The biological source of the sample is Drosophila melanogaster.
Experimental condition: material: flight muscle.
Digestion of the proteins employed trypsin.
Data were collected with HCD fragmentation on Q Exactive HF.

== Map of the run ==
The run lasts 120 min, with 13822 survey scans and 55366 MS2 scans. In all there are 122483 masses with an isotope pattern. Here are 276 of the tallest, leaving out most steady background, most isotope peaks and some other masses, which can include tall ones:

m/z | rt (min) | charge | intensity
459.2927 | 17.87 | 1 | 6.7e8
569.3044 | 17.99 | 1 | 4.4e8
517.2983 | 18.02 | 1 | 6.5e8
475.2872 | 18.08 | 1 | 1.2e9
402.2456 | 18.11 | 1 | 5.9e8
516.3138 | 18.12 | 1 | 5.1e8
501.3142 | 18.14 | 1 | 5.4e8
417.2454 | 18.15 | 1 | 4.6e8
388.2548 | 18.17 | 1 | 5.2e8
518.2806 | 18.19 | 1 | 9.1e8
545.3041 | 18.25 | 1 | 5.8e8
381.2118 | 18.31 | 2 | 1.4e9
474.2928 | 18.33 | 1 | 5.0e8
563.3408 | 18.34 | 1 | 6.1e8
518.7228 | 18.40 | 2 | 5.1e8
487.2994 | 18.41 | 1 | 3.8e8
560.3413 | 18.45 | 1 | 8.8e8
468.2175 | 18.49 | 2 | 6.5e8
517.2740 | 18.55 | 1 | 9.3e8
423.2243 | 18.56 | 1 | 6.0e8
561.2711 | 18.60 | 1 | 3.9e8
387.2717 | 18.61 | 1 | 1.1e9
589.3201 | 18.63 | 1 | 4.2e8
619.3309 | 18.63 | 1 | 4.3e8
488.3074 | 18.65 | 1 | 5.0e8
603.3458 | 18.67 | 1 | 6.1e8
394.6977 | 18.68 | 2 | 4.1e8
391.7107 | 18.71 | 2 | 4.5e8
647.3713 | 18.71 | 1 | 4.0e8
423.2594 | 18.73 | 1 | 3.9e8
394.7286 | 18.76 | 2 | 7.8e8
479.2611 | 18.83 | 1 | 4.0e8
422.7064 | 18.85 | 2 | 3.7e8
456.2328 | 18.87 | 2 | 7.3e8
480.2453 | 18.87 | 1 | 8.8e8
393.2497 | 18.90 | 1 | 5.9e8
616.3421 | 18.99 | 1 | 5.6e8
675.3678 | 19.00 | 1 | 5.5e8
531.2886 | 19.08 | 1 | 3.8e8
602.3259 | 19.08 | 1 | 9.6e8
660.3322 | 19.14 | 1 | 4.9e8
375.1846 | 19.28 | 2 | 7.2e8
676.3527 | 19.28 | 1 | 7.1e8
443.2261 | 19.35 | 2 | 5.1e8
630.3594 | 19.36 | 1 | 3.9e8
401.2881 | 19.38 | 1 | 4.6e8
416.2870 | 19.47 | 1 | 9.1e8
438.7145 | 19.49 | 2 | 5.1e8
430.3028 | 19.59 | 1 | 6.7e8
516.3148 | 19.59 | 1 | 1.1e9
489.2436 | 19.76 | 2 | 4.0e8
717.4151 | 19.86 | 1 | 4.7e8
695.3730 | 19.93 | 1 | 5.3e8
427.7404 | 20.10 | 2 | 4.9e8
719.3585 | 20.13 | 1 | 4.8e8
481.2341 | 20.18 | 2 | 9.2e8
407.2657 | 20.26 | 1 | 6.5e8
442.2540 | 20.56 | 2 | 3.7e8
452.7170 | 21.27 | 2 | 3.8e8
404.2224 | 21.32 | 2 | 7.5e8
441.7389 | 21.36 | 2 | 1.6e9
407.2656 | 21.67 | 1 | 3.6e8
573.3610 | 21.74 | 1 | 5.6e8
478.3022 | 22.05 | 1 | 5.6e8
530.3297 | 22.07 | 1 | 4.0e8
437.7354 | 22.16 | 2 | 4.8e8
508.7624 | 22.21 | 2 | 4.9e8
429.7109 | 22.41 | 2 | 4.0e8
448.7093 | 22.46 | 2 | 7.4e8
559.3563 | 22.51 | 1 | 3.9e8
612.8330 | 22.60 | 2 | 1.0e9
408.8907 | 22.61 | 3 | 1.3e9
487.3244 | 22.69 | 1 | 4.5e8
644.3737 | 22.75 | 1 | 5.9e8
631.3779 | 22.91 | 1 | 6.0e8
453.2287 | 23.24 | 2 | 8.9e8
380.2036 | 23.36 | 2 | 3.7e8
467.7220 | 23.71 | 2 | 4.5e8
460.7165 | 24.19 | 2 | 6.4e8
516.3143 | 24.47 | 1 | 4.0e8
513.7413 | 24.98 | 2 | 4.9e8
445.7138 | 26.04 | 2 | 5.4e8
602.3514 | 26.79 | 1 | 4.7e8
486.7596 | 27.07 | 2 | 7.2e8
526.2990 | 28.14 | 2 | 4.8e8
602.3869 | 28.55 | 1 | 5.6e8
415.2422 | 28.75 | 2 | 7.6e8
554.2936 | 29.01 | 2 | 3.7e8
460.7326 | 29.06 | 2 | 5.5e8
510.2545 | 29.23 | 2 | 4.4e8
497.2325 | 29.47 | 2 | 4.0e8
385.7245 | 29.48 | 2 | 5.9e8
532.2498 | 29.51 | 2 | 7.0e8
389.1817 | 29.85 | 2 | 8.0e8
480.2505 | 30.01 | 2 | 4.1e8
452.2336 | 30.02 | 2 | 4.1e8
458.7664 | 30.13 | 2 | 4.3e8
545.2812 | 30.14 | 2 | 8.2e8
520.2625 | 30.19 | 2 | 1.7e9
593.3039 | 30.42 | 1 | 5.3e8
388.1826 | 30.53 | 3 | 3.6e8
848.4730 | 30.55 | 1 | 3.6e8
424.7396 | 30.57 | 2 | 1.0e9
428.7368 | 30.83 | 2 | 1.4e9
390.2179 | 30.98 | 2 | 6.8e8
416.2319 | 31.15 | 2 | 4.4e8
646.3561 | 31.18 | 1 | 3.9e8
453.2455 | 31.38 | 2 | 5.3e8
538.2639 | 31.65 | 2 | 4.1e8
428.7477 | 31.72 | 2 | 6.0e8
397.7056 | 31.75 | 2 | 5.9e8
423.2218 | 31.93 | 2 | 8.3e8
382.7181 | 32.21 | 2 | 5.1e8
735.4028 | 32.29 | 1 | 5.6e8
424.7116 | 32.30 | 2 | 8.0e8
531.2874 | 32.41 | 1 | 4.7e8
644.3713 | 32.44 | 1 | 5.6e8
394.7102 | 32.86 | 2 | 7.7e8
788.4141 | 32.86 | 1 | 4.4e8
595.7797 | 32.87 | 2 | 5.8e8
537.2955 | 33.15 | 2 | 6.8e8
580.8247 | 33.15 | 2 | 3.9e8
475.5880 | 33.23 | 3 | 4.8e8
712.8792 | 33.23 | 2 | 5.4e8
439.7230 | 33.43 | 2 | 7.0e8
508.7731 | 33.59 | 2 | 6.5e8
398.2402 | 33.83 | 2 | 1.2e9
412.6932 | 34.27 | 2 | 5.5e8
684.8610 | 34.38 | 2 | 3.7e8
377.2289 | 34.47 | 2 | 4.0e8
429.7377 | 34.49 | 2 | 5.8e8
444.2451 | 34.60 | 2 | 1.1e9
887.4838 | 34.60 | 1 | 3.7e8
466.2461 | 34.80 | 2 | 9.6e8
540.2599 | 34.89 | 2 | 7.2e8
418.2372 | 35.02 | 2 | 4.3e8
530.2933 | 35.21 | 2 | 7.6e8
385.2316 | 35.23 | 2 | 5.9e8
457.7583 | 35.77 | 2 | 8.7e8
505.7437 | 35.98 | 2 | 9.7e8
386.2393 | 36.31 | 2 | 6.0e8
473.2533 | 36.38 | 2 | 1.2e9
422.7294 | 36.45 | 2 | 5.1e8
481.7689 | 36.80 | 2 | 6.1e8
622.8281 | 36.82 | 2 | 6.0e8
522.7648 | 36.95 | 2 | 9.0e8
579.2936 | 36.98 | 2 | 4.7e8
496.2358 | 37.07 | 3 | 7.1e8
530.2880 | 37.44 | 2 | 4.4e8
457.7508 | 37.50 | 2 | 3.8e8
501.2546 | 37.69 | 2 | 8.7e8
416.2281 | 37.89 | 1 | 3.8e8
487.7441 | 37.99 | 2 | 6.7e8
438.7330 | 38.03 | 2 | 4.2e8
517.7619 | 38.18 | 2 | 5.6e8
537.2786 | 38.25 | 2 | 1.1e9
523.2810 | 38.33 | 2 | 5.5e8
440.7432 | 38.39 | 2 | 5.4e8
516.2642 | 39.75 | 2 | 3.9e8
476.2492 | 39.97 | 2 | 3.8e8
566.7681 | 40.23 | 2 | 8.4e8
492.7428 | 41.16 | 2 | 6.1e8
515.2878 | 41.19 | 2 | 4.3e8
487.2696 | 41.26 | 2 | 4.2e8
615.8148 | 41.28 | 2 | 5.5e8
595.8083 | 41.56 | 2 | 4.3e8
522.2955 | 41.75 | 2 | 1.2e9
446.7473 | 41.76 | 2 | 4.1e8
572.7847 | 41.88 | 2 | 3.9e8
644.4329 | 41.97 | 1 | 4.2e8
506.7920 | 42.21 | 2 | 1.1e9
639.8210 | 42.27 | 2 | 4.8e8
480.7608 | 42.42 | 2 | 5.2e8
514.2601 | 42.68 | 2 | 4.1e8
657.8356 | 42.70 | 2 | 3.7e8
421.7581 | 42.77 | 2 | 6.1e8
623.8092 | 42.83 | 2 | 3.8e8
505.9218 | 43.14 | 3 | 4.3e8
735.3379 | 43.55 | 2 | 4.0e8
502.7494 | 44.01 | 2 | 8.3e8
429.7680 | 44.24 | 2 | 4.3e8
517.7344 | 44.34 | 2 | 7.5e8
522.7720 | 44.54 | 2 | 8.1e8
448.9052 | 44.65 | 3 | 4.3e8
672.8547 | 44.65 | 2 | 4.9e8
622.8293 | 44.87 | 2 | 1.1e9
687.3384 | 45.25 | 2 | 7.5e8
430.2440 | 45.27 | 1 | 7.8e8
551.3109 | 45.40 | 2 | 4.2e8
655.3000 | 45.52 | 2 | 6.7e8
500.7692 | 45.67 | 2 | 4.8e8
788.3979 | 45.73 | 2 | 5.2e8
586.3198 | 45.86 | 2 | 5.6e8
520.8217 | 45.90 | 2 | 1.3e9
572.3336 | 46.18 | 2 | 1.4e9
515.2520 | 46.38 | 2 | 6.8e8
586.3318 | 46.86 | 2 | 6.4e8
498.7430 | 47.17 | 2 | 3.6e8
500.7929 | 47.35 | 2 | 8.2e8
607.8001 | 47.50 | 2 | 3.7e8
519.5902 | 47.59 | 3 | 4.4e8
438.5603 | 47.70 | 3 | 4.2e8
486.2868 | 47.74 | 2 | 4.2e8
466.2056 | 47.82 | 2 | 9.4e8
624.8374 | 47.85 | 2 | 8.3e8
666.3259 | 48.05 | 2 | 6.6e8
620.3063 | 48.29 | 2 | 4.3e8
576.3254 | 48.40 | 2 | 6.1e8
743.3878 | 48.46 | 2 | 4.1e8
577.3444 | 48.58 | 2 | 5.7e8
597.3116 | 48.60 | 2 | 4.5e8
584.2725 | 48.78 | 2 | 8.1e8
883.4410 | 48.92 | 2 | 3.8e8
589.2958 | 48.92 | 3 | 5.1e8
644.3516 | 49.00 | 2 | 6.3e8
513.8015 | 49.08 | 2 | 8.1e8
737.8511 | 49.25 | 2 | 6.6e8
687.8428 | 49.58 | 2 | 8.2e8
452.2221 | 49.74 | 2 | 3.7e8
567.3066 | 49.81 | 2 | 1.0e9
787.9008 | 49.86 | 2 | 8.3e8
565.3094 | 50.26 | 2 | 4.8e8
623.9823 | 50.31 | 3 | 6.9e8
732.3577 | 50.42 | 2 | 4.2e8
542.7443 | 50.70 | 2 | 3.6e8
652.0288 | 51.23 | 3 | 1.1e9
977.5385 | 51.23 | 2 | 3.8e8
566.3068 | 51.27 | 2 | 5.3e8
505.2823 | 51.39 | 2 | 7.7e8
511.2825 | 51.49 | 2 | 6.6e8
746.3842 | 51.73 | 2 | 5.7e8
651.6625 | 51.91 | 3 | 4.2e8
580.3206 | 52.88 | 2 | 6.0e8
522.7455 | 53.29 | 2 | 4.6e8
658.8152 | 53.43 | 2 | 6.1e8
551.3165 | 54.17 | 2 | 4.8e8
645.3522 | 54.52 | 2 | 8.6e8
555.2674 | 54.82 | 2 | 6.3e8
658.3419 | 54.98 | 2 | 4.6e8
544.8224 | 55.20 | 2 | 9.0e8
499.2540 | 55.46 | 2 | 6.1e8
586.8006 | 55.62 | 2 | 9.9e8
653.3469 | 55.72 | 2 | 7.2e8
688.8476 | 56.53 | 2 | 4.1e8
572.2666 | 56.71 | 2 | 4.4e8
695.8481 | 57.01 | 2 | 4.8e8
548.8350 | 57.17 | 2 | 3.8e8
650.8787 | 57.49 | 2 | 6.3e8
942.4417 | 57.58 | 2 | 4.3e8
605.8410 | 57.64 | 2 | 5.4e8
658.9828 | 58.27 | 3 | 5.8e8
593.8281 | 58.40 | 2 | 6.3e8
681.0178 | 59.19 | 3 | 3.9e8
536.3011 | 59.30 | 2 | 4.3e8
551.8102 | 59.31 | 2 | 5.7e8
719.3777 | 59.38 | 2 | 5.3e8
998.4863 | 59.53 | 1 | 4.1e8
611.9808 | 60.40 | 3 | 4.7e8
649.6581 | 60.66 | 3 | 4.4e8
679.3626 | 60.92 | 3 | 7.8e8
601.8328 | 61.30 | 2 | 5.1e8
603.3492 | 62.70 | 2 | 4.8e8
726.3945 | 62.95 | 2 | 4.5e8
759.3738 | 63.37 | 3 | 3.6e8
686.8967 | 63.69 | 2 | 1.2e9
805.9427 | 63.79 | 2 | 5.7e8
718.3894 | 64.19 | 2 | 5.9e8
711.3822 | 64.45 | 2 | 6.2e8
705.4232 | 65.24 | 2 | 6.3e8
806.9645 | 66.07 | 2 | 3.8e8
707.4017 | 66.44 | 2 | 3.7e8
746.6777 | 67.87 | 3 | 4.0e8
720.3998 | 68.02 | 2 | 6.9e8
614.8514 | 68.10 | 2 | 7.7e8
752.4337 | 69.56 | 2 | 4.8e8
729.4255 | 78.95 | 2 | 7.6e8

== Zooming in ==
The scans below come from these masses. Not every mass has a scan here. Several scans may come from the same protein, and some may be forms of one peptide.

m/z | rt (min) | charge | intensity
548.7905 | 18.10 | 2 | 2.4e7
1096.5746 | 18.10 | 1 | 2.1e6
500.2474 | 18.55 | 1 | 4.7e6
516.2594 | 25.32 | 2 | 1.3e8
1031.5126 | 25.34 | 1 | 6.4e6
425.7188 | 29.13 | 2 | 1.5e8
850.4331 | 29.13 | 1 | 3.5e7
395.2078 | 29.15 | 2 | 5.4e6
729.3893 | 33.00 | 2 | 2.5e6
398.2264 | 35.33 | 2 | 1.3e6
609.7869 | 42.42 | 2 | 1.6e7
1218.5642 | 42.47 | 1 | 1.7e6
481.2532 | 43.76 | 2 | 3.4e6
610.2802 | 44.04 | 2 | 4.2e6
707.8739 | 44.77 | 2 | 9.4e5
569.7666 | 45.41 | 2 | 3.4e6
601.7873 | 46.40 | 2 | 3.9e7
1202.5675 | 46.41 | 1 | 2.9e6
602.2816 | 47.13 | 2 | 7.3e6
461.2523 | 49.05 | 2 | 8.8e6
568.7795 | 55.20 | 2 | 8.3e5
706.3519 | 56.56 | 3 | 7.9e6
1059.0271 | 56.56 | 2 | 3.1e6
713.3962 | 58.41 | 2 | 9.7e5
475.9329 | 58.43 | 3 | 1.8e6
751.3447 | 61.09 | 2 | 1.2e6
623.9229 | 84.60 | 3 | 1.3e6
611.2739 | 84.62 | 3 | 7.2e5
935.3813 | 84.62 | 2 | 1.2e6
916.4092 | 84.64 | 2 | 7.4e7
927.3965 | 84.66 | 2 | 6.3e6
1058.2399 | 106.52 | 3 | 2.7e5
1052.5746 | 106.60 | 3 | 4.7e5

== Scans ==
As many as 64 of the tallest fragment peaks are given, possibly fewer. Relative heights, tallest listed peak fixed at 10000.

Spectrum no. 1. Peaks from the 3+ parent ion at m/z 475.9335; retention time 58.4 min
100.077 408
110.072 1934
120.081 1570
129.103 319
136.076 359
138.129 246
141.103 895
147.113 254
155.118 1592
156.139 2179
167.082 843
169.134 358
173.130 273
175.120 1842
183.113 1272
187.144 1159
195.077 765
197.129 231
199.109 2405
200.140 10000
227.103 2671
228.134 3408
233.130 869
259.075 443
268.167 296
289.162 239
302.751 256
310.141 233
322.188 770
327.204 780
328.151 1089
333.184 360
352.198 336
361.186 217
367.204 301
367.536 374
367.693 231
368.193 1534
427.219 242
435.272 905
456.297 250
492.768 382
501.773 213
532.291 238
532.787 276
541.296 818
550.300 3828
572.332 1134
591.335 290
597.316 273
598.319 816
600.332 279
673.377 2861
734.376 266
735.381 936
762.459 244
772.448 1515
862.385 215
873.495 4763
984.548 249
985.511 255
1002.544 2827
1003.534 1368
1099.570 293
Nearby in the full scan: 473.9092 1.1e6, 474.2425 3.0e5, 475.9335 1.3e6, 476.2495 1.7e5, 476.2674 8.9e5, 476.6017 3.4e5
Possible identities: {"NIVPETVTHLFR": 0.99}
Fragment matches: 110.072 [H immonium], 120.081 [F immonium], 169.134 [internal-VP-CO], 175.120 [y1], 197.129 [internal-VP], 199.109 [internal-PE-CO], 200.140 [a2], 227.103 [internal-PE], 228.134 [b2], 310.141 [internal-PET-H2O], 322.188 [y2], 327.204 [b3], 328.151 [internal-PET], 352.198 [internal-THL], 367.204 [y9 3+], 367.536 [y9 3+ isotope], 427.219 [internal-VPET], 435.272 [y3], 492.768 [y8-H2O 2+], 501.773 [y8 2+], 541.296 [y9-H2O 2+], 550.300 [y9 2+], 572.332 [y4], 673.377 [y5], 772.448 [y6], 873.495 [y7], 985.511 [y8-NH3], 1002.544 [y8]

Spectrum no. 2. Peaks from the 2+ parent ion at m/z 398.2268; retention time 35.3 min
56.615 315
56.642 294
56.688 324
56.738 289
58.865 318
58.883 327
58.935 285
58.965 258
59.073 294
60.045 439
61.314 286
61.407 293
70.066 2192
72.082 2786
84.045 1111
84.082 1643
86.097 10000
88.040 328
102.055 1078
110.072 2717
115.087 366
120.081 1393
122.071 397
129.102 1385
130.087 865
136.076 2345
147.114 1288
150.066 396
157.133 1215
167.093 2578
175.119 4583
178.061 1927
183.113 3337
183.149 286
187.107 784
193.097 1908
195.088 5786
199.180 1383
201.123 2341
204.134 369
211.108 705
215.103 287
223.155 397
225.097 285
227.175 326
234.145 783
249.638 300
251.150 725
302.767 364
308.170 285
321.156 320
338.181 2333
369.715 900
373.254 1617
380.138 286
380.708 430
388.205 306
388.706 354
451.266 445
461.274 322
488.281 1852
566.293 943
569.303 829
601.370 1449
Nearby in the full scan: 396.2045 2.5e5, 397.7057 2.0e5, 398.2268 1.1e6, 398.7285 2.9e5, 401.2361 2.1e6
Possible identities: {"GHIDVVR": 0.95}
Fragment matches: 72.082 [V immonium], 86.097 [L/I immonium], 88.040 [D immonium], 110.072 [H immonium], 167.093 [a2], 175.119 [y1], 187.107 [internal-DV-CO], 195.088 [b2], 215.103 [internal-DV], 223.155 [internal-HI-CO], 251.150 [internal-HI], 308.170 [b3], 369.715 [y6 2+], 373.254 [y3], 488.281 [y4], 601.370 [y5]

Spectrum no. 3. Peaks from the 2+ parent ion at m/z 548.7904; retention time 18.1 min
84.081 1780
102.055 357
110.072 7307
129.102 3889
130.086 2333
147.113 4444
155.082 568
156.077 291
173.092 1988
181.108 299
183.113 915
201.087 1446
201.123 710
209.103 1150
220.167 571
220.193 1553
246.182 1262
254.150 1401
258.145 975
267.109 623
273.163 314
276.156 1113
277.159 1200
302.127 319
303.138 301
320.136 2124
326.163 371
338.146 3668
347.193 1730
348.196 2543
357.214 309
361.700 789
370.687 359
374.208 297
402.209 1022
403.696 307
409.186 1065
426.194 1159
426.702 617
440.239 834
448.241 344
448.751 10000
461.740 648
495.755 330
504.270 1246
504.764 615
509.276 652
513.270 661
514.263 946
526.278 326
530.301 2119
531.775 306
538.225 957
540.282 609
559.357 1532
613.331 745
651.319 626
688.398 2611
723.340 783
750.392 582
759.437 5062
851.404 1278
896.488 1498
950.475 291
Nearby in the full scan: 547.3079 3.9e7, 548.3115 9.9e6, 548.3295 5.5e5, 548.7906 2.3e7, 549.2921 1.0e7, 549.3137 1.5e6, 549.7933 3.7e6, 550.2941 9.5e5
Possible identities: {"AEHAEK[Carbamidomethyl]QVK": 0.90}
Fragment matches: 84.081 [K-NH3 immonium], 102.055 [E immonium], 110.072 [H immonium], 129.102 [y1-H2O], 130.086 [y1-NH3], 147.113 [y1], 173.092 [a2], 181.108 [internal-HA-CO], 201.087 [b2], 209.103 [internal-HA], 246.182 [y2], 267.109 [internal-EH], 320.136 [b3-H2O], 338.146 [b3], 357.214 [y3-NH3], 409.186 [b4], 440.239 [y7-NH3 2+], 448.751 [y7 2+], 504.270 [y8-H2O 2+], 504.764 [y8-NH3 2+], 513.270 [y8 2+], 514.263 [internal-AEK[Carbamidomethyl]Q], 538.225 [b5], 540.282 [parent-NH3 2+], 559.357 [y4], 688.398 [y5], 723.340 [b6], 759.437 [y6], 851.404 [b7], 896.488 [y7], 950.475 [b8]

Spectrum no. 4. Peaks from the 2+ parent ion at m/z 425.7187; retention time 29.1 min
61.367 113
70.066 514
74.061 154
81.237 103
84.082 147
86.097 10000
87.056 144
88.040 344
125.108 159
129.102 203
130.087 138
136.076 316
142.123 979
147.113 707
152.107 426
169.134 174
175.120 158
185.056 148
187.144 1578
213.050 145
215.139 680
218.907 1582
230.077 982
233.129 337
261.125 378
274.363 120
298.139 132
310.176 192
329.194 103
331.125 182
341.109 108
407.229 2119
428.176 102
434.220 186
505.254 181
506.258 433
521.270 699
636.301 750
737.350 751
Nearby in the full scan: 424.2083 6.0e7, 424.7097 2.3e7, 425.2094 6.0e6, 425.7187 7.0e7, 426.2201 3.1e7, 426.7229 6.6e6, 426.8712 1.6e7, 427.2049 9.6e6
Possible identities: {"LTDNPYK": 0.99}
Fragment matches: 70.066 [P immonium], 74.061 [T immonium], 84.082 [K-NH3 immonium], 86.097 [L/I immonium], 87.056 [N immonium], 88.040 [D immonium], 129.102 [y1-H2O], 130.087 [y1-NH3], 136.076 [Y immonium], 147.113 [y1], 187.144 [a2], 215.139 [b2], 230.077 [internal-DN], 233.129 [internal-PY-CO], 261.125 [internal-PY], 310.176 [y2], 331.125 [internal-TDN], 407.229 [y3], 428.176 [internal-TDNP], 521.270 [y4], 636.301 [y5], 737.350 [y6]

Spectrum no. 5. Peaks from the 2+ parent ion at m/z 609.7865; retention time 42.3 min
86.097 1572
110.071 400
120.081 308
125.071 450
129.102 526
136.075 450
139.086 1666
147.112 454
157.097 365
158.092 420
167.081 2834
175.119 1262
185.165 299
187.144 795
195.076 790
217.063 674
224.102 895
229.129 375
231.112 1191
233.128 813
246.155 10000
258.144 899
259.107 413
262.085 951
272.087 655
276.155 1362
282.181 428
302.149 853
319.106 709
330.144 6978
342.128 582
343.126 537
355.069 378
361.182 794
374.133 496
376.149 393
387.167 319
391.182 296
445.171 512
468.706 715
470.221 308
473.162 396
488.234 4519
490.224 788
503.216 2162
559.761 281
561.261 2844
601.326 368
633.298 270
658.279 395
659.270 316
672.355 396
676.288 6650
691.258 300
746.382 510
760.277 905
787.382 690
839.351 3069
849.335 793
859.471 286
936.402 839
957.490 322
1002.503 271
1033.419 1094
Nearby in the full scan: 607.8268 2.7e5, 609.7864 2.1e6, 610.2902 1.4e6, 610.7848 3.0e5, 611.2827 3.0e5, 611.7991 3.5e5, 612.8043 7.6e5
Possible identities: {"M[Oxidation]NGLDAIPDEK": 0.99}
Fragment matches: 86.097 [L/I immonium], 129.102 [y1-H2O], 147.112 [y1], 258.144 [y2-H2O], 262.085 [b2], 276.155 [y2], 319.106 [b3], 391.182 [y3], 470.221 [y4-H2O], 488.234 [y4], 672.355 [y6], 787.382 [y7], 957.490 [y9]

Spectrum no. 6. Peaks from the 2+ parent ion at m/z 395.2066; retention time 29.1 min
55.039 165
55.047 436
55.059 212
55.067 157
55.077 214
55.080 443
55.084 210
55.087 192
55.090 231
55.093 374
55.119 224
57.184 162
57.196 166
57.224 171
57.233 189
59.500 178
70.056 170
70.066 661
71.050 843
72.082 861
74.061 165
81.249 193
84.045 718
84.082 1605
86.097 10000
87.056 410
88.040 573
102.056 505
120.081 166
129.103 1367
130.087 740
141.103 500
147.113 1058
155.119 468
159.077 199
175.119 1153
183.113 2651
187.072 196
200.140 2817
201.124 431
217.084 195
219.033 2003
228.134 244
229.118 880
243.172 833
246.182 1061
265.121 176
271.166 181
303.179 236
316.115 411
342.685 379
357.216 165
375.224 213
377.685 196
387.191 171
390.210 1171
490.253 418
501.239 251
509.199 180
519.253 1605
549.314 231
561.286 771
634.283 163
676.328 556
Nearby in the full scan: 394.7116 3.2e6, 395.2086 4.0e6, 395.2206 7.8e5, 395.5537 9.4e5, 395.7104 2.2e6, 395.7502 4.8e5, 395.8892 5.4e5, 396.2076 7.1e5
Possible identities: {"DLADVEK": 0.45, "other": 0.55}
Fragment matches: 72.082 [V immonium], 84.045 [E-H2O immonium], 84.082 [K-NH3 immonium], 86.097 [L/I immonium], 88.040 [a1], 102.056 [E immonium], 129.103 [y1-H2O], 130.087 [y1-NH3], 147.113 [y1], 201.124 [a2], 229.118 [b2], 357.216 [y3-H2O], 375.224 [y3], 490.253 [y4], 561.286 [y5]

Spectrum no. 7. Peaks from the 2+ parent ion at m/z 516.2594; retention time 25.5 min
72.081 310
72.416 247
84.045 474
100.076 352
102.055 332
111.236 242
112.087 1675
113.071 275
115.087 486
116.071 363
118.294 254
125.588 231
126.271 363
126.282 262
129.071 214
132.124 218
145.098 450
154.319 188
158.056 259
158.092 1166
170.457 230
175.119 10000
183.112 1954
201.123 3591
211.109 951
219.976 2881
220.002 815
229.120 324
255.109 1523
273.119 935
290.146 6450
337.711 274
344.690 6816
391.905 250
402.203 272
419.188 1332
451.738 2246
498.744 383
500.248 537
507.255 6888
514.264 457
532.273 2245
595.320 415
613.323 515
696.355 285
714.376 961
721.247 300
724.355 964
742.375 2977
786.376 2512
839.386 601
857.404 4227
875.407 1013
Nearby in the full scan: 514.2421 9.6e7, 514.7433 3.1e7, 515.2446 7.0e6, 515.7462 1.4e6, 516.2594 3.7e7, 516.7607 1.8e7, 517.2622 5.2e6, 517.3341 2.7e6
Possible identities: {"EVDRLEDR": 0.99}
Fragment matches: 72.081 [V immonium], 84.045 [E-H2O immonium], 102.055 [a1], 112.087 [R-NH3 immonium], 158.092 [y1-NH3], 175.119 [y1], 201.123 [a2], 211.109 [b2-H2O], 229.120 [b2], 273.119 [y2-NH3], 290.146 [y2], 344.690 [y5 2+], 402.203 [y6 2+], 419.188 [y3], 451.738 [y7 2+], 500.248 [b4], 507.255 [parent-H2O 2+], 514.264 [y4-H2O], 532.273 [y4], 595.320 [b5-H2O], 714.376 [a6], 724.355 [b6-H2O], 742.375 [b6], 786.376 [y6-NH3], 839.386 [b7-H2O], 857.404 [b7]

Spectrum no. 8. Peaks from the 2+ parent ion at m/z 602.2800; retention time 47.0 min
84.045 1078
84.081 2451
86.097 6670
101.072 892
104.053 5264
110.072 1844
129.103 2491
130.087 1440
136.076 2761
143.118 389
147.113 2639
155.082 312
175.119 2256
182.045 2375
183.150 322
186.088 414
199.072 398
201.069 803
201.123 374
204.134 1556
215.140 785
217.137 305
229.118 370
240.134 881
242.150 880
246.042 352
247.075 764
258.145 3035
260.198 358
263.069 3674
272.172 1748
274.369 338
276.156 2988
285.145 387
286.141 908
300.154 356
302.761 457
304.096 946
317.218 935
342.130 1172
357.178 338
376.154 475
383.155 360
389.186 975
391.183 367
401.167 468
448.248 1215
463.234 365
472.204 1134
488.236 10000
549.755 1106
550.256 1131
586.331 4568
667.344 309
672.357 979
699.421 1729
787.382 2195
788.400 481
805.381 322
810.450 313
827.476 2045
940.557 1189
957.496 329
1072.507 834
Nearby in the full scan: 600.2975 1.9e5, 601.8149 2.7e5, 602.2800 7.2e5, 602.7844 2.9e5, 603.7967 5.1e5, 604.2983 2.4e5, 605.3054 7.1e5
Compared with scan 5, the neutral mass is about 15.01 Da lighter. Shared peaks include that scan's y1, y2, y3, y4, y6, y7 and y9. Moved by the same mass: scan 5's b2 to 247.075, b3 to 304.096.
Possible identities: {"MN[Deamidated]GLDAIPDEK": 0.99}
Fragment matches: 84.045 [E-H2O immonium], 84.081 [K-NH3 immonium], 86.097 [L/I immonium], 104.053 [M immonium], 129.103 [y1-H2O], 130.087 [y1-NH3], 147.113 [y1], 201.123 [internal-LD-CO], 229.118 [internal-LD], 247.075 [b2], 258.145 [y2-H2O], 276.156 [y2], 286.141 [internal-N[Deamidated]GL], 300.154 [internal-LDA], 304.096 [b3], 342.130 [internal-PDE], 357.178 [internal-GLDA], 391.183 [y3], 401.167 [internal-N[Deamidated]GLD], 488.236 [y4], 672.357 [y6], 787.382 [y7], 957.496 [y9]

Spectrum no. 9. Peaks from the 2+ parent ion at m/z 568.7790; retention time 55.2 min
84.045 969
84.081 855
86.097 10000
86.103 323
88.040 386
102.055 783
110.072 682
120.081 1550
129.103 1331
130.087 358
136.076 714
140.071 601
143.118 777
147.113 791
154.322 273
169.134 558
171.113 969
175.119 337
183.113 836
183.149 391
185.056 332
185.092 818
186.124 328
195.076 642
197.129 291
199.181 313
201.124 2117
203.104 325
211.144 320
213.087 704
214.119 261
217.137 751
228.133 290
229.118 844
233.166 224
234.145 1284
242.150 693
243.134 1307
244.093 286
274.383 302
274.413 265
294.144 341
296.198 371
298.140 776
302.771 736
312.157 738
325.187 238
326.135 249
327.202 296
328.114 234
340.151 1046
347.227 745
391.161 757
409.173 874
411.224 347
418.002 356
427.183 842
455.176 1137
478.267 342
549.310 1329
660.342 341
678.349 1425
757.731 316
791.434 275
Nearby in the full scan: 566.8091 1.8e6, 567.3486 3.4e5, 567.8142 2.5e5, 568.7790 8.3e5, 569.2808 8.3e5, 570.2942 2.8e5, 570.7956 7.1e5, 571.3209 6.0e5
Possible identities: {"ETDLEAMLSK": 0.99}
Fragment matches: 84.045 [E-H2O immonium], 84.081 [K-NH3 immonium], 86.097 [L/I immonium], 88.040 [D immonium], 102.055 [a1], 129.103 [y1-H2O], 130.087 [y1-NH3], 147.113 [y1], 203.104 [a2], 213.087 [b2-H2O], 234.145 [y2], 328.114 [b3-H2O], 347.227 [y3], 478.267 [y4], 549.310 [y5], 660.342 [y6-H2O], 678.349 [y6], 791.434 [y7]

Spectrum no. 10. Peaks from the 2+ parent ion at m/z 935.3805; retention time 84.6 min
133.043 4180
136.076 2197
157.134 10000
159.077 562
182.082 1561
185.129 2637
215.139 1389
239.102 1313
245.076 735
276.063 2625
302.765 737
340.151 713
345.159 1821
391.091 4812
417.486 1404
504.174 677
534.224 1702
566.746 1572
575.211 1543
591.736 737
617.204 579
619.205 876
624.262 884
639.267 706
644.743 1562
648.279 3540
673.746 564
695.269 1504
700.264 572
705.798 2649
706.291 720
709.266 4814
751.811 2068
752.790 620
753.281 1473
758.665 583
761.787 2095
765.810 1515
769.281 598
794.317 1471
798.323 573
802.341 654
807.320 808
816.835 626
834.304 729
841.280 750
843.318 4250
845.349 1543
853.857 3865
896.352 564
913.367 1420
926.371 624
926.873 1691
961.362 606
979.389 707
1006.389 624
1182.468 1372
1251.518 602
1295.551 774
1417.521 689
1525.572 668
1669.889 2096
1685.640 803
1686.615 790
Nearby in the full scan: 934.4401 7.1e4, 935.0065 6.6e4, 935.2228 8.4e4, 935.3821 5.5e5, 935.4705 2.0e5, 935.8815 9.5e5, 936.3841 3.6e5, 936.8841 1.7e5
Possible identities: {"AIC[Carbamidomethyl]DDLDQTFAELTGY plus a calcium ion in place of two protons (+37.947 Da), site not determined": 0.90}
Fragment matches: 133.043 [C(cam) immonium], 136.076 [Y immonium], 157.134 [a2], 182.082 [y1], 185.129 [b2], 239.102 [y2], 340.151 [y3], 345.159 [b3], 391.091 [internal-C[Carbamidomethyl]DD], 504.174 [internal-IC[Carbamidomethyl]DD], 575.211 [b5], 841.280 [b7], 926.371 [parent-H2O 2+], 926.873 [parent-NH3 2+], 1182.468 [y10], 1295.551 [y11], 1417.521 [b12], 1685.640 [y14]

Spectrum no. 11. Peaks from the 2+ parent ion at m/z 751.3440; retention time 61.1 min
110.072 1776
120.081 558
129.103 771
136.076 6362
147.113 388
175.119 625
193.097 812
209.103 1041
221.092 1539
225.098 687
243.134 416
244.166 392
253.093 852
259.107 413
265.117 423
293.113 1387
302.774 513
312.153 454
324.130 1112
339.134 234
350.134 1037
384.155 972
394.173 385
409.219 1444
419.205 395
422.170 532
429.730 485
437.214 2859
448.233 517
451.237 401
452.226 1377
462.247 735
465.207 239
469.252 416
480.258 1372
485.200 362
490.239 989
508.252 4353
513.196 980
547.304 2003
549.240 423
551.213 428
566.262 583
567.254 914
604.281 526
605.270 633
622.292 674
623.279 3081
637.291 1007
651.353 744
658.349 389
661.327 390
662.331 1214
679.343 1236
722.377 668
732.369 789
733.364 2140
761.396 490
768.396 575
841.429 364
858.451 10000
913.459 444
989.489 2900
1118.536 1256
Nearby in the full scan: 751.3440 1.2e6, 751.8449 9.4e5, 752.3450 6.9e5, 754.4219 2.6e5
Possible identities: {"YGYEMPVDVLC[Carbamidomethyl]R": 0.99}
Fragment matches: 136.076 [Y immonium], 175.119 [y1], 193.097 [a2], 221.092 [b2], 265.117 [internal-YE-CO], 293.113 [internal-YE], 312.153 [internal-PVD], 350.134 [internal-GYE], 384.155 [b3], 429.730 [y7 2+], 448.233 [y3], 485.200 [a4], 513.196 [b4], 547.304 [y4], 662.331 [y5], 761.396 [y6], 841.429 [y7-NH3], 858.451 [y7], 989.489 [y8], 1118.536 [y9]

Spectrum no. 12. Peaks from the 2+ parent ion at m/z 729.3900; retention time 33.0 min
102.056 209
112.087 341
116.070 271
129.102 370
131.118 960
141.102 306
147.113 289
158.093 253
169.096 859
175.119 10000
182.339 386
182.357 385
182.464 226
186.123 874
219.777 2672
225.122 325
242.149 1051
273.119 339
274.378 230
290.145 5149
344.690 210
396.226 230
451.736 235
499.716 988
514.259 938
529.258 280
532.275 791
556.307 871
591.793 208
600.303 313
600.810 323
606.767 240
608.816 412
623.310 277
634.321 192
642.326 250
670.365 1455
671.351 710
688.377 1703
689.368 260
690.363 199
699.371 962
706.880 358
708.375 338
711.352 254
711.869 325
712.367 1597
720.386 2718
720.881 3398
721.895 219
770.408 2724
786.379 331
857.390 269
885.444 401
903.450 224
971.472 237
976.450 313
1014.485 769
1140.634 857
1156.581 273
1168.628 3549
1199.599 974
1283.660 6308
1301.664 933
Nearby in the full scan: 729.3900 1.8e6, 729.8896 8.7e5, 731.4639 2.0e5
Against scan 7, the neutral mass is about 426.26 Da heavier. The peaks in common include that scan's y1, y2, y4, y5 2+ and y7 2+. Moved by the same mass: scan 7's b6 to 1168.628 (b9 here), b7 to 1283.660 (b10 here).
Possible identities: {"LQK[Carbamidomethyl]EVDRLEDR": 0.75, "other": 0.25}
Fragment matches: 102.056 [E immonium], 112.087 [R-NH3 immonium], 158.093 [y1-NH3], 175.119 [y1], 225.122 [b2-NH3], 242.149 [b2], 273.119 [y2-NH3], 290.145 [y2], 344.690 [y5 2+], 451.736 [y7 2+], 514.259 [y4-H2O], 529.258 [internal-K[Carbamidomethyl]EVD], 532.275 [y4], 556.307 [b4], 600.303 [y9-NH3 2+], 600.810 [y9-NH3 2+ isotope], 608.816 [y9 2+], 642.326 [b10 2+], 670.365 [y5-H2O], 671.351 [y5-NH3], 688.377 [y5], 720.386 [parent-H2O 2+], 720.881 [parent-NH3 2+], 770.408 [b6], 786.379 [y6-NH3], 885.444 [y7-NH3], 1014.485 [y8-NH3], 1140.634 [a9], 1168.628 [b9], 1199.599 [y9-NH3], 1283.660 [b10]

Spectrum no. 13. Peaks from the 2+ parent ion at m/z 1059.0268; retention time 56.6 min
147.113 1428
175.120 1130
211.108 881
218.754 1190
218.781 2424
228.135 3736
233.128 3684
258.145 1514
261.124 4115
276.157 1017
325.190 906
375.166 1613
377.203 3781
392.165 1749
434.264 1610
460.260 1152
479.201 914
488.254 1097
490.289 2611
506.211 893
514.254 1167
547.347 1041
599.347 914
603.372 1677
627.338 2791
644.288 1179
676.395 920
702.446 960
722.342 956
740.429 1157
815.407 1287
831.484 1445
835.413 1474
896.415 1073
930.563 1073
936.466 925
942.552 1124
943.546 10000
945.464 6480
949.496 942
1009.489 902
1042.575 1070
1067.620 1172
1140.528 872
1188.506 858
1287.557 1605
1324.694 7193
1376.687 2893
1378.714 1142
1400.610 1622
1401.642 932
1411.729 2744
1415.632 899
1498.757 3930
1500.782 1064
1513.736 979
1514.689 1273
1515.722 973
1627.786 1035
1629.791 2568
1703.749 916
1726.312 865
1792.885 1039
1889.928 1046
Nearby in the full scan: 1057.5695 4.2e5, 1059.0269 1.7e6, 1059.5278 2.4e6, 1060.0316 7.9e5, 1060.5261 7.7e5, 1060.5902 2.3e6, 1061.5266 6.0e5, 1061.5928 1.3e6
Possible identities: {"INPYMSSPC[Carbamidomethyl]HVEVILTEK": 0.99}
Fragment matches: 147.113 [y1], 211.108 [b2-NH3], 228.135 [b2], 233.128 [internal-PY-CO], 258.145 [y2-H2O], 261.124 [internal-PY], 276.157 [y2], 325.190 [b3], 375.166 [internal-NPY], 377.203 [y3], 392.165 [internal-PYM], 460.260 [a4], 479.201 [internal-PYMS], 488.254 [b4], 490.289 [y4], 506.211 [internal-NPYM], 603.372 [y5], 702.446 [y6], 815.407 [y14 2+], 831.484 [y7], 930.563 [y8], 936.466 [y16-H2O 2+], 945.464 [y16 2+], 1067.620 [y9], 1324.694 [y11], 1411.729 [y12], 1415.632 [b12], 1498.757 [y13], 1514.689 [b13], 1627.786 [b14], 1629.791 [y14], 1792.885 [y15], 1889.928 [y16]

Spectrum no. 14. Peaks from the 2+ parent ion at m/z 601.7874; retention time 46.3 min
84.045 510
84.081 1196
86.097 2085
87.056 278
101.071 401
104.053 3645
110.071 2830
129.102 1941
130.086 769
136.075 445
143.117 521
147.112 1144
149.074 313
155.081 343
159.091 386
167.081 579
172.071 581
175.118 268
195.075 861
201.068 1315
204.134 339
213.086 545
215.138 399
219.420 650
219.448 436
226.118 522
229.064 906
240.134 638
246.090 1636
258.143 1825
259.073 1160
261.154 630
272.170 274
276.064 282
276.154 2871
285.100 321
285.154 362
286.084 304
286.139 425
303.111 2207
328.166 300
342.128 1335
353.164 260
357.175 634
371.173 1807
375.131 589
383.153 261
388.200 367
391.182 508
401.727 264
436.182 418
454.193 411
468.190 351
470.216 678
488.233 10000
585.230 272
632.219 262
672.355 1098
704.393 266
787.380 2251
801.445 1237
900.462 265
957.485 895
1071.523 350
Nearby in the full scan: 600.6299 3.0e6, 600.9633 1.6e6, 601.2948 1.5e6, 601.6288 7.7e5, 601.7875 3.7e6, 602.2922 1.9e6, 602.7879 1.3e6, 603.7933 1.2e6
Relative to scan 8, the neutral mass is about 0.99 Da lighter. Shared peaks include scan 8's y1, y2, y3, y4, y6, y7 and y9. Moved by the same mass: that scan's b2 to 246.090, b3 to 303.111.
Possible identities: {"MNGLDAIPDEK": 0.99}
Fragment matches: 84.045 [E-H2O immonium], 84.081 [K-NH3 immonium], 86.097 [L/I immonium], 87.056 [N immonium], 104.053 [M immonium], 129.102 [y1-H2O], 130.086 [y1-NH3], 147.112 [y1], 172.071 [internal-NG], 213.086 [internal-PD], 229.064 [b2-NH3], 246.090 [b2], 258.143 [y2-H2O], 276.154 [y2], 285.100 [b3-H2O], 285.154 [internal-NGL], 286.084 [b3-NH3], 286.139 [internal-GLD], 303.111 [b3], 328.166 [y6-NH3 2+], 342.128 [internal-PDE], 357.175 [internal-GLDA], 391.182 [y3], 488.233 [y4], 585.230 [b6-NH3], 672.355 [y6], 787.380 [y7], 900.462 [y8], 957.485 [y9], 1071.523 [y10]

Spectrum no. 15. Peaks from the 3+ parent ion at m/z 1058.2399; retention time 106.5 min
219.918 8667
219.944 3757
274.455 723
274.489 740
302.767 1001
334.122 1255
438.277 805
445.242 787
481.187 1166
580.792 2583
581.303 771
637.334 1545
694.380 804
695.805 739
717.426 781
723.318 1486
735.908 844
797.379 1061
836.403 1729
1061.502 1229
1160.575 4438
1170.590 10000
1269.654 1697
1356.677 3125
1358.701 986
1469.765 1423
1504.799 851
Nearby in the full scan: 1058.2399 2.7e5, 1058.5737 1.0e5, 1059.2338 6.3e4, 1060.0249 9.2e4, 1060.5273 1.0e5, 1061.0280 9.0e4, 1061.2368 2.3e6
Possible identities: {"M[Oxidation]WFEILPGAVIITTLLSVPIYAMYGLDK at M+2": 0.90}
Fragment matches: 334.122 [b2], 445.242 [internal-PIYA], 481.187 [b3], 723.318 [b5], 797.379 [y7], 836.403 [b6], 1061.502 [b9], 1160.575 [b10], 1170.590 [y10], 1269.654 [y11], 1356.677 [y12], 1469.765 [y13]

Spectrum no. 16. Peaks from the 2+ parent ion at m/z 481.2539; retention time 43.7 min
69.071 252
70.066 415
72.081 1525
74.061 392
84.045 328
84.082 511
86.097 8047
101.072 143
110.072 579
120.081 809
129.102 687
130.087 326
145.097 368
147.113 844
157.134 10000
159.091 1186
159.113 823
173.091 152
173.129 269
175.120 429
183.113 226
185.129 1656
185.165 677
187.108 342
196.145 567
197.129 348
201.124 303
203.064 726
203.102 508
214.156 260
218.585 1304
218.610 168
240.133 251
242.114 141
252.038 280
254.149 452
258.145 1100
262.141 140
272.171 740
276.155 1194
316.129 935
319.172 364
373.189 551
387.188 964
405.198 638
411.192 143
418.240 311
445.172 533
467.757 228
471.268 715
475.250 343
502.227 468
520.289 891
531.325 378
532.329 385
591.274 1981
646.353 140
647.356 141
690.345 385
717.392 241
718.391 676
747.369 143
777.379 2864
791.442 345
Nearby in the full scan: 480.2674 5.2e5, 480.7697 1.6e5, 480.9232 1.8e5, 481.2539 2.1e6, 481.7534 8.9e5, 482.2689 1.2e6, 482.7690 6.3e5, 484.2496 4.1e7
Possible identities: {"AISVWEEK": 0.99}
Fragment matches: 72.081 [V immonium], 84.045 [E-H2O immonium], 84.082 [K-NH3 immonium], 86.097 [L/I immonium], 129.102 [y1-H2O], 130.087 [y1-NH3], 147.113 [y1], 157.134 [a2], 159.091 [W immonium], 159.113 [internal-SV-CO], 173.129 [internal-IS-CO], 183.113 [internal-IS-H2O], 185.129 [b2], 187.108 [internal-SV], 201.124 [internal-IS], 254.149 [b3-H2O], 258.145 [y2-H2O], 276.155 [y2], 316.129 [internal-WE], 373.189 [internal-SVW], 387.188 [y3-H2O], 405.198 [y3], 445.172 [internal-WEE], 502.227 [internal-SVWE], 591.274 [y4], 690.345 [y5], 777.379 [y6]

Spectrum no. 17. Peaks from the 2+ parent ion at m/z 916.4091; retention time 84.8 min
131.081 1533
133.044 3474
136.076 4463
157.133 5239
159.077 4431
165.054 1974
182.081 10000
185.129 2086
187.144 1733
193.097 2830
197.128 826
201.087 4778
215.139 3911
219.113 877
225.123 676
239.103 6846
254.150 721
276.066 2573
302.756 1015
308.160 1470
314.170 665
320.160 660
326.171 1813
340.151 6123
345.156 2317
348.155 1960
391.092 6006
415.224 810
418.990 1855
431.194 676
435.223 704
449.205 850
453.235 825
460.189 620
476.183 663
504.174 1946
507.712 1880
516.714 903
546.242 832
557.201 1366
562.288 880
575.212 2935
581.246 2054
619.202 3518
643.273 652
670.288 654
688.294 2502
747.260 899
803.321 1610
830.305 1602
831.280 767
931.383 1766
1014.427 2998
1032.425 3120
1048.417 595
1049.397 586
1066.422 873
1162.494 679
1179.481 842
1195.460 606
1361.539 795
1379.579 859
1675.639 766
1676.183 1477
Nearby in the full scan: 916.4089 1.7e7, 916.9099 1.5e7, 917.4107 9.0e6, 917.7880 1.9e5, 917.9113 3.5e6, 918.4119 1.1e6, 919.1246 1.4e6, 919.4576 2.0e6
Relative to scan 10, this peptide measures about 37.94 Da lighter. Shared peaks include scan 10's b2, b3, b5, y1, y2 and y3. Moved by the same mass: scan 10's b7 to 803.321, b12 to 1379.579.
Possible identities: {"AIC[Carbamidomethyl]DDLDQTFAELTGY": 0.99}
Fragment matches: 131.081 [internal-TG-CO], 133.044 [C(cam) immonium], 136.076 [Y immonium], 157.133 [a2], 159.077 [internal-TG], 182.081 [y1], 185.129 [b2], 187.144 [internal-LT-CO], 197.128 [internal-LT-H2O], 201.087 [internal-AE], 215.139 [internal-LT], 219.113 [internal-FA], 239.103 [y2], 276.066 [internal-C[Carbamidomethyl]D], 314.170 [internal-AEL], 320.160 [internal-TFA], 340.151 [y3], 345.156 [b3], 348.155 [internal-FAE], 391.092 [internal-C[Carbamidomethyl]DD], 435.223 [y4-H2O], 449.205 [internal-TFAE], 453.235 [y4], 460.189 [b4], 504.174 [internal-IC[Carbamidomethyl]DD], 557.201 [b5-H2O], 575.212 [b5], 670.288 [b6-H2O], 688.294 [b6], 803.321 [b7], 931.383 [b8], 1014.427 [b9-H2O], 1032.425 [b9], 1379.579 [b12]

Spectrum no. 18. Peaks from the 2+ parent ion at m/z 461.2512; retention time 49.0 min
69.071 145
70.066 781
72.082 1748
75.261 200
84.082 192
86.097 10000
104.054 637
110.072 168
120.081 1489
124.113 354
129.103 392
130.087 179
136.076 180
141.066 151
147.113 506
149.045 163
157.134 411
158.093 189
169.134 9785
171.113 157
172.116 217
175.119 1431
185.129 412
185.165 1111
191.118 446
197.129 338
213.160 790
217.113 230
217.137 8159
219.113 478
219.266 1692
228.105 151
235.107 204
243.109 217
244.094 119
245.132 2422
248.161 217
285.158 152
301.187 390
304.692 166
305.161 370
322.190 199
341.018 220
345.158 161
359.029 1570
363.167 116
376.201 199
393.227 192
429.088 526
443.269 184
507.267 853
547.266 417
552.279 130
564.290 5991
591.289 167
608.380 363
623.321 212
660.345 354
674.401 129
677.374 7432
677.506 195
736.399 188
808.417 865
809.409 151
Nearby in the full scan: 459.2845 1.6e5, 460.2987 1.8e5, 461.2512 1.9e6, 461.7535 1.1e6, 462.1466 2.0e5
Possible identities: {"LMIGNAFR": 0.99}
Fragment matches: 86.097 [L/I immonium], 104.054 [M immonium], 120.081 [F immonium], 158.093 [y1-NH3], 171.113 [internal-IG], 175.119 [y1], 191.118 [internal-AF-CO], 217.137 [a2], 219.113 [internal-AF], 243.109 [internal-GNA], 245.132 [b2], 285.158 [internal-IGN], 305.161 [y2-NH3], 322.190 [y2], 376.201 [y3-NH3], 393.227 [y3], 507.267 [y4], 547.266 [y5-NH3], 564.290 [y5], 660.345 [y6-NH3], 677.374 [y6], 808.417 [y7]

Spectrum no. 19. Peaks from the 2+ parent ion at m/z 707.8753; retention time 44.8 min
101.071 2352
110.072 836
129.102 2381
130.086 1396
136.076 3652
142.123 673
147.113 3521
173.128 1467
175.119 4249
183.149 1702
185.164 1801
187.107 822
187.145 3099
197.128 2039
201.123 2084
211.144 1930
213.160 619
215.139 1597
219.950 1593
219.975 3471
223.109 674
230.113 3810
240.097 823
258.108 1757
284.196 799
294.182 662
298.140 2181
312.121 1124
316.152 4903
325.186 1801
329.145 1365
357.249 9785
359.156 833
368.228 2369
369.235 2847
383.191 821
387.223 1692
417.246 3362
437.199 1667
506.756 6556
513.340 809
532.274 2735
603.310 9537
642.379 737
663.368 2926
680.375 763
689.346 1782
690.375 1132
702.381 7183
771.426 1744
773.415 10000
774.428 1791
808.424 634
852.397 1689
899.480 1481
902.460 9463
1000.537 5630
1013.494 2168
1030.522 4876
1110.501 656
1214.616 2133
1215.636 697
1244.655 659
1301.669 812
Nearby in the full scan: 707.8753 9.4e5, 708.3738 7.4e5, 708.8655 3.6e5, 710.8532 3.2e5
Possible identities: {"ISDVTQEEGVPLK": 0.99}
Fragment matches: 101.071 [Q immonium], 129.102 [y1-H2O], 130.086 [y1-NH3], 147.113 [y1], 173.128 [a2], 201.123 [b2], 298.140 [b3-H2O], 316.152 [b3], 357.249 [y3], 359.156 [internal-TQE], 383.191 [internal-EGVP], 513.340 [y5], 642.379 [y6], 771.426 [y7], 899.480 [y8], 1000.537 [y9], 1214.616 [y11], 1301.669 [y12]

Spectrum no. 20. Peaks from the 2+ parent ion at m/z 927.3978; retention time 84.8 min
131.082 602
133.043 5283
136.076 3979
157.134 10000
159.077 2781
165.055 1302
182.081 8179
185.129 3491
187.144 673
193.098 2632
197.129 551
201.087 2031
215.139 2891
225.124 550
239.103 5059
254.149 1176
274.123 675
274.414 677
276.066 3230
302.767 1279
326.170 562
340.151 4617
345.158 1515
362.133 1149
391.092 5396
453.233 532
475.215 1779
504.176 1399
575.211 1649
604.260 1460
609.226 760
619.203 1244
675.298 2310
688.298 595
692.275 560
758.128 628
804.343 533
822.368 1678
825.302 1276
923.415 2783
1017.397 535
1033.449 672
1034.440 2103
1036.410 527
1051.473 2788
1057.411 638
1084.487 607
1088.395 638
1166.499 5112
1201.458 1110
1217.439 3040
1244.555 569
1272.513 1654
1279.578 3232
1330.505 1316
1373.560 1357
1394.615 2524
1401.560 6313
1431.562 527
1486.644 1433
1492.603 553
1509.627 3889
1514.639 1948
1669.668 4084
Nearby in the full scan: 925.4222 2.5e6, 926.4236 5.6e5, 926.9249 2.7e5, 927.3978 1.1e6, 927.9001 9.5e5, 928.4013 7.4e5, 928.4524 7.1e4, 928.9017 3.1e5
Relative to scan 17, the neutral mass is about 21.98 Da heavier. Shared peaks include scan 17's b2, b3, b5, b6, y1, y2, y3 and y4. Shifted by that mass: scan 17's b12 to 1401.560.
Possible identities: {"AIC[Carbamidomethyl]DDLDQTFAELTGY and a sodium ion in place of a proton (+21.982 Da), position not fixed by the fragments": 0.90}
Fragment matches: 131.082 [internal-TG-CO], 133.043 [C(cam) immonium], 136.076 [Y immonium], 157.134 [a2], 159.077 [internal-TG], 182.081 [y1], 185.129 [b2], 187.144 [internal-LT-CO], 197.129 [internal-LT-H2O], 215.139 [internal-LT], 239.103 [y2], 274.123 [internal-IC[Carbamidomethyl]], 276.066 [internal-C[Carbamidomethyl]D], 340.151 [y3], 345.158 [b3], 391.092 [internal-C[Carbamidomethyl]DD], 453.233 [y4], 504.176 [internal-IC[Carbamidomethyl]DD], 575.211 [b5], 604.260 [y5], 675.298 [y6], 688.298 [b6], 822.368 [y7], 923.415 [y8], 1033.449 [y9-H2O], 1034.440 [y9-NH3], 1051.473 [y9], 1166.499 [y10], 1279.578 [y11], 1373.560 [a12], 1394.615 [y12], 1401.560 [b12], 1486.644 [a13], 1492.603 [y13-NH3], 1509.627 [y13], 1514.639 [b13], 1669.668 [y14]

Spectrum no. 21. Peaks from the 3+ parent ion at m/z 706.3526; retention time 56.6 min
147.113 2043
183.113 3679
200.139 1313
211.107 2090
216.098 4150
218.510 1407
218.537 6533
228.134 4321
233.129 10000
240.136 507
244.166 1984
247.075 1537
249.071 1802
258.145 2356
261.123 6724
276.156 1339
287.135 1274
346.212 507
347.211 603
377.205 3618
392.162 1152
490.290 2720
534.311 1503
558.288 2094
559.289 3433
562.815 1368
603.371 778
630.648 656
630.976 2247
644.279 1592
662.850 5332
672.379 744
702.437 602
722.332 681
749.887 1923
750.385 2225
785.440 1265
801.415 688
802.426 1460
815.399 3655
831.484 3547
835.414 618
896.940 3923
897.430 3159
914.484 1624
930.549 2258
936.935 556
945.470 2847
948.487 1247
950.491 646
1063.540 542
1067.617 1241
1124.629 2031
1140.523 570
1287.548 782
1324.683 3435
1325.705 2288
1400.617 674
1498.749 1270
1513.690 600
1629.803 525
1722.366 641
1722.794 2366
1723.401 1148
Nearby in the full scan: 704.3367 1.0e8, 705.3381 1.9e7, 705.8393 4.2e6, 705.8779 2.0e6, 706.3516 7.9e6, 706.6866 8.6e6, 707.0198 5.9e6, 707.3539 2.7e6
The same neutral mass as scan 13, in a different charge state and at about the same time. Recurring here: scan 13's y7, y8, y9, y11, y13, y14, y14 2+ and y16 2+.
Possible identities: {"INPYMSSPC[Carbamidomethyl]HVEVILTEK": 0.99}
Fragment matches: 147.113 [y1], 200.139 [a2], 211.107 [b2-NH3], 228.134 [b2], 233.129 [internal-PY-CO], 258.145 [y2-H2O], 261.123 [internal-PY], 276.156 [y2], 377.205 [y3], 392.162 [internal-PYM], 490.290 [y4], 534.311 [y9 2+], 603.371 [y5], 630.648 [y16 3+], 662.850 [y11 2+], 702.437 [y6], 722.332 [internal-PC[Carbamidomethyl]HVEV], 749.887 [y13 2+], 750.385 [y13 2+ isotope], 815.399 [y14 2+], 831.484 [y7], 896.940 [y15 2+], 930.549 [y8], 936.935 [y16-NH3 2+], 945.470 [y16 2+], 1067.617 [y9], 1324.683 [y11], 1498.749 [y13], 1629.803 [y14]

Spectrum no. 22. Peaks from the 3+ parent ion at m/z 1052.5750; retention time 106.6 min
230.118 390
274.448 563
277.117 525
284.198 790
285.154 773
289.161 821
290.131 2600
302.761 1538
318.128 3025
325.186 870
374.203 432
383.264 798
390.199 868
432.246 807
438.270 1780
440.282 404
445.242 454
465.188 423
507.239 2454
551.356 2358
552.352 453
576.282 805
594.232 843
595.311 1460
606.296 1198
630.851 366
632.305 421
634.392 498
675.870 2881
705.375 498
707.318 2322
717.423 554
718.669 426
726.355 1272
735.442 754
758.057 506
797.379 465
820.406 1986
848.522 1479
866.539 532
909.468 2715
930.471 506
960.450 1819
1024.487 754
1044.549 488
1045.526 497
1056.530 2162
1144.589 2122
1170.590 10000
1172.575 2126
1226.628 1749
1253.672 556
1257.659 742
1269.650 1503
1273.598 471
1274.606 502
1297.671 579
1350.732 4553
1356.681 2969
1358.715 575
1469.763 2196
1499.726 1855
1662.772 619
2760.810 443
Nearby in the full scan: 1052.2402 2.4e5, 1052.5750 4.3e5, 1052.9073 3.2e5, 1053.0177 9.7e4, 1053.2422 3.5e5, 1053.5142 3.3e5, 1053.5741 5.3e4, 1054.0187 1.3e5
Possible identities: {"MWFEILPGAVIITTLLSVPIYAMYGLDK at M+1": 0.99}
Fragment matches: 277.117 [internal-FE], 284.198 [internal-AVI], 290.131 [a2], 318.128 [b2], 325.186 [internal-PGAV], 390.199 [internal-FEI], 432.246 [y4], 438.270 [internal-PGAVI], 445.242 [internal-PIYA], 465.188 [b3], 551.356 [internal-PGAVII], 576.282 [internal-WFEI], 594.232 [b4], 595.311 [y5], 707.318 [b5], 726.355 [y6], 797.379 [y7], 820.406 [b6], 960.450 [y8], 1045.526 [b9], 1144.589 [b10], 1170.590 [y10], 1257.659 [b11], 1269.650 [y11], 1356.681 [y12], 1469.763 [y13]

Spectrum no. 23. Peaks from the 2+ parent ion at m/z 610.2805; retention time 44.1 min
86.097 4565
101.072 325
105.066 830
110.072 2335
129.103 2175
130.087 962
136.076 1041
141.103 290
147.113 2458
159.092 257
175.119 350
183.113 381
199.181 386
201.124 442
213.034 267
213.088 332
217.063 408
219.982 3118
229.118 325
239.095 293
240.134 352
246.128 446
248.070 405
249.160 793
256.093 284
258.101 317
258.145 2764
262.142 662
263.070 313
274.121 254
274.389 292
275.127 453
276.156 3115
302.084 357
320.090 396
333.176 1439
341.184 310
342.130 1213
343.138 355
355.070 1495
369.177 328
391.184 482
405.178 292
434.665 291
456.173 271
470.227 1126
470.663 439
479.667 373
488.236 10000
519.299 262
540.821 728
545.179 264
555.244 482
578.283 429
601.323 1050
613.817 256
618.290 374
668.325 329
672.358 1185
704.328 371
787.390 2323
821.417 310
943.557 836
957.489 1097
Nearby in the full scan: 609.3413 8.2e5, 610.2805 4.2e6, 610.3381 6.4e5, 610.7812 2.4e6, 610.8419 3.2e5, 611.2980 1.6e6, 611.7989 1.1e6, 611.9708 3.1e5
Relative to scan 5, this peptide measures about 0.99 Da heavier. The peaks in common include scan 5's y1, y2, y3, y4, y6, y7 and y9. Moved by the same mass: that scan's b2 to 263.070, b3 to 320.090.
Possible identities: {"M[Oxidation]N[Deamidated]GLDAIPDEK": 0.99}
Fragment matches: 86.097 [L/I immonium], 129.103 [y1-H2O], 130.087 [y1-NH3], 147.113 [y1], 201.124 [internal-LD-CO], 213.088 [internal-PD], 229.118 [internal-LD], 256.093 [b3-CH4SO], 258.145 [y2-H2O], 263.070 [b2], 276.156 [y2], 302.084 [b3-H2O], 320.090 [b3], 342.130 [internal-PDE], 369.177 [b4-CH4SO], 391.184 [y3], 470.227 [y4-H2O], 488.236 [y4], 555.244 [b6-CH4SO], 578.283 [parent-CH4SO 2+], 601.323 [y5], 668.325 [b7-CH4SO], 672.358 [y6], 787.390 [y7], 957.489 [y9]

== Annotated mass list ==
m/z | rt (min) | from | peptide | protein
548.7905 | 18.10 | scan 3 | AEHAEK[Carbamidomethyl]QVK | Tm2
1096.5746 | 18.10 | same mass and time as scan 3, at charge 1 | AEHAEK[Carbamidomethyl]QVK | Tm2
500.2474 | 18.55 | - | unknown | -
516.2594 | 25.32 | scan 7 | EVDRLEDR | Tm2
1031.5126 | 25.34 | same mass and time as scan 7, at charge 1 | EVDRLEDR | Tm2
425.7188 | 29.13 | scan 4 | LTDNPYK | NADH dehydrogenase [ubiquinone] 1 alpha subcomplex subunit 1 (Q8SXW2)
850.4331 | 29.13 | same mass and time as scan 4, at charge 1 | LTDNPYK | NADH dehydrogenase [ubiquinone] 1 alpha subcomplex subunit 1 (Q8SXW2)
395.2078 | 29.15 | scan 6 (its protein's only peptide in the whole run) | DLADVEK (only a guess) | Dcr-1, if the peptide is right (rests on one peptide)
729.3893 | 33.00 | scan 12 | LQK[Carbamidomethyl]EVDRLEDR (uncertain) | Tm2, if the peptide is right
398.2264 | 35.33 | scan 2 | GHIDVVR | TFAM
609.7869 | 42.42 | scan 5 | M[Oxidation]NGLDAIPDEK | NADH dehydrogenase [ubiquinone] 1 alpha subcomplex subunit 1 (Q8SXW2)
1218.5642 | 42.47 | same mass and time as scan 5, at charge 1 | M[Oxidation]NGLDAIPDEK | NADH dehydrogenase [ubiquinone] 1 alpha subcomplex subunit 1 (Q8SXW2)
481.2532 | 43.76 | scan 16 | AISVWEEK | TFAM
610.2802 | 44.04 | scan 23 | M[Oxidation]N[Deamidated]GLDAIPDEK | NADH dehydrogenase [ubiquinone] 1 alpha subcomplex subunit 1 (Q8SXW2)
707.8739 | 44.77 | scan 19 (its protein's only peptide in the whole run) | ISDVTQEEGVPLK | GH05102p (Q9VR44) (rests on one peptide)
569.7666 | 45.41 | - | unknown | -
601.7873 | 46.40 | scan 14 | MNGLDAIPDEK | NADH dehydrogenase [ubiquinone] 1 alpha subcomplex subunit 1 (Q8SXW2)
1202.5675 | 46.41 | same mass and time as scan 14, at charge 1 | MNGLDAIPDEK | NADH dehydrogenase [ubiquinone] 1 alpha subcomplex subunit 1 (Q8SXW2)
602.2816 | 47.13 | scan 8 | MN[Deamidated]GLDAIPDEK | NADH dehydrogenase [ubiquinone] 1 alpha subcomplex subunit 1 (Q8SXW2)
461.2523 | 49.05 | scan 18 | LMIGNAFR | NADH dehydrogenase [ubiquinone] 1 alpha subcomplex subunit 1 (Q8SXW2)
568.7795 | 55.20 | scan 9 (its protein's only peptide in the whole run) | ETDLEAMLSK | shep (rests on one peptide)
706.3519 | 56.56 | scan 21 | INPYMSSPC[Carbamidomethyl]HVEVILTEK | RpL17
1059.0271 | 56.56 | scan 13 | INPYMSSPC[Carbamidomethyl]HVEVILTEK | RpL17
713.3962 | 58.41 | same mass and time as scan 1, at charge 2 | NIVPETVTHLFR | Prosalpha1
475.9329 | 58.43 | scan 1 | NIVPETVTHLFR | Prosalpha1
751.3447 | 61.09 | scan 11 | YGYEMPVDVLC[Carbamidomethyl]R | Prosalpha1
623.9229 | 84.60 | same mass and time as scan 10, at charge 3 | AIC[Carbamidomethyl]DDLDQTFAELTGY with a calcium ion in place of two protons (+37.947 Da); the site is not settled | Tm2
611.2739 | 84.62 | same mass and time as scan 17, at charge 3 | AIC[Carbamidomethyl]DDLDQTFAELTGY | Tm2
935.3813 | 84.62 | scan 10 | AIC[Carbamidomethyl]DDLDQTFAELTGY and a calcium ion in place of two protons (+37.947 Da), position not fixed by the fragments | Tm2
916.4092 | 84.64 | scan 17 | AIC[Carbamidomethyl]DDLDQTFAELTGY | Tm2
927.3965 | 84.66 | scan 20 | AIC[Carbamidomethyl]DDLDQTFAELTGY plus a sodium ion in place of a proton (+21.982 Da), site not determined | Tm2
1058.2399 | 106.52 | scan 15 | M[Oxidation]WFEILPGAVIITTLLSVPIYAMYGLDK at M+2 | NADH dehydrogenase [ubiquinone] 1 alpha subcomplex subunit 1 (Q8SXW2)
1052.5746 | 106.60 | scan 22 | MWFEILPGAVIITTLLSVPIYAMYGLDK at M+1 | NADH dehydrogenase [ubiquinone] 1 alpha subcomplex subunit 1 (Q8SXW2)

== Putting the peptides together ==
- Scans 1 and 11: 2 peptides of Proteasome subunit alpha type-6 (Prosalpha1, Q9XZJ4). These scans cover residues 60-71 and 105-116 of its 244 residues.
- Scans 2 and 16: 2 peptides of Mitochondrial transcription factor A, isoform B (TFAM, Q86BR8). These scans cover residues 245-252 and 257-263 of its 284 residues.
- Scans 3, 7, 10, 17 and 20: 3 peptides of Tropomyosin-2 (Tm2, P09491). These scans cover residues 239-247, 252-259 and 269-284 of its 284 residues. Scan 12 may belong here too.
- Scans 4, 5, 8, 14, 15, 18, 22 and 23: 4 peptides of NADH dehydrogenase [ubiquinone] 1 alpha subcomplex subunit 1 (Q8SXW2). These scans cover residues 1-36 and 54-71 of its 73 residues.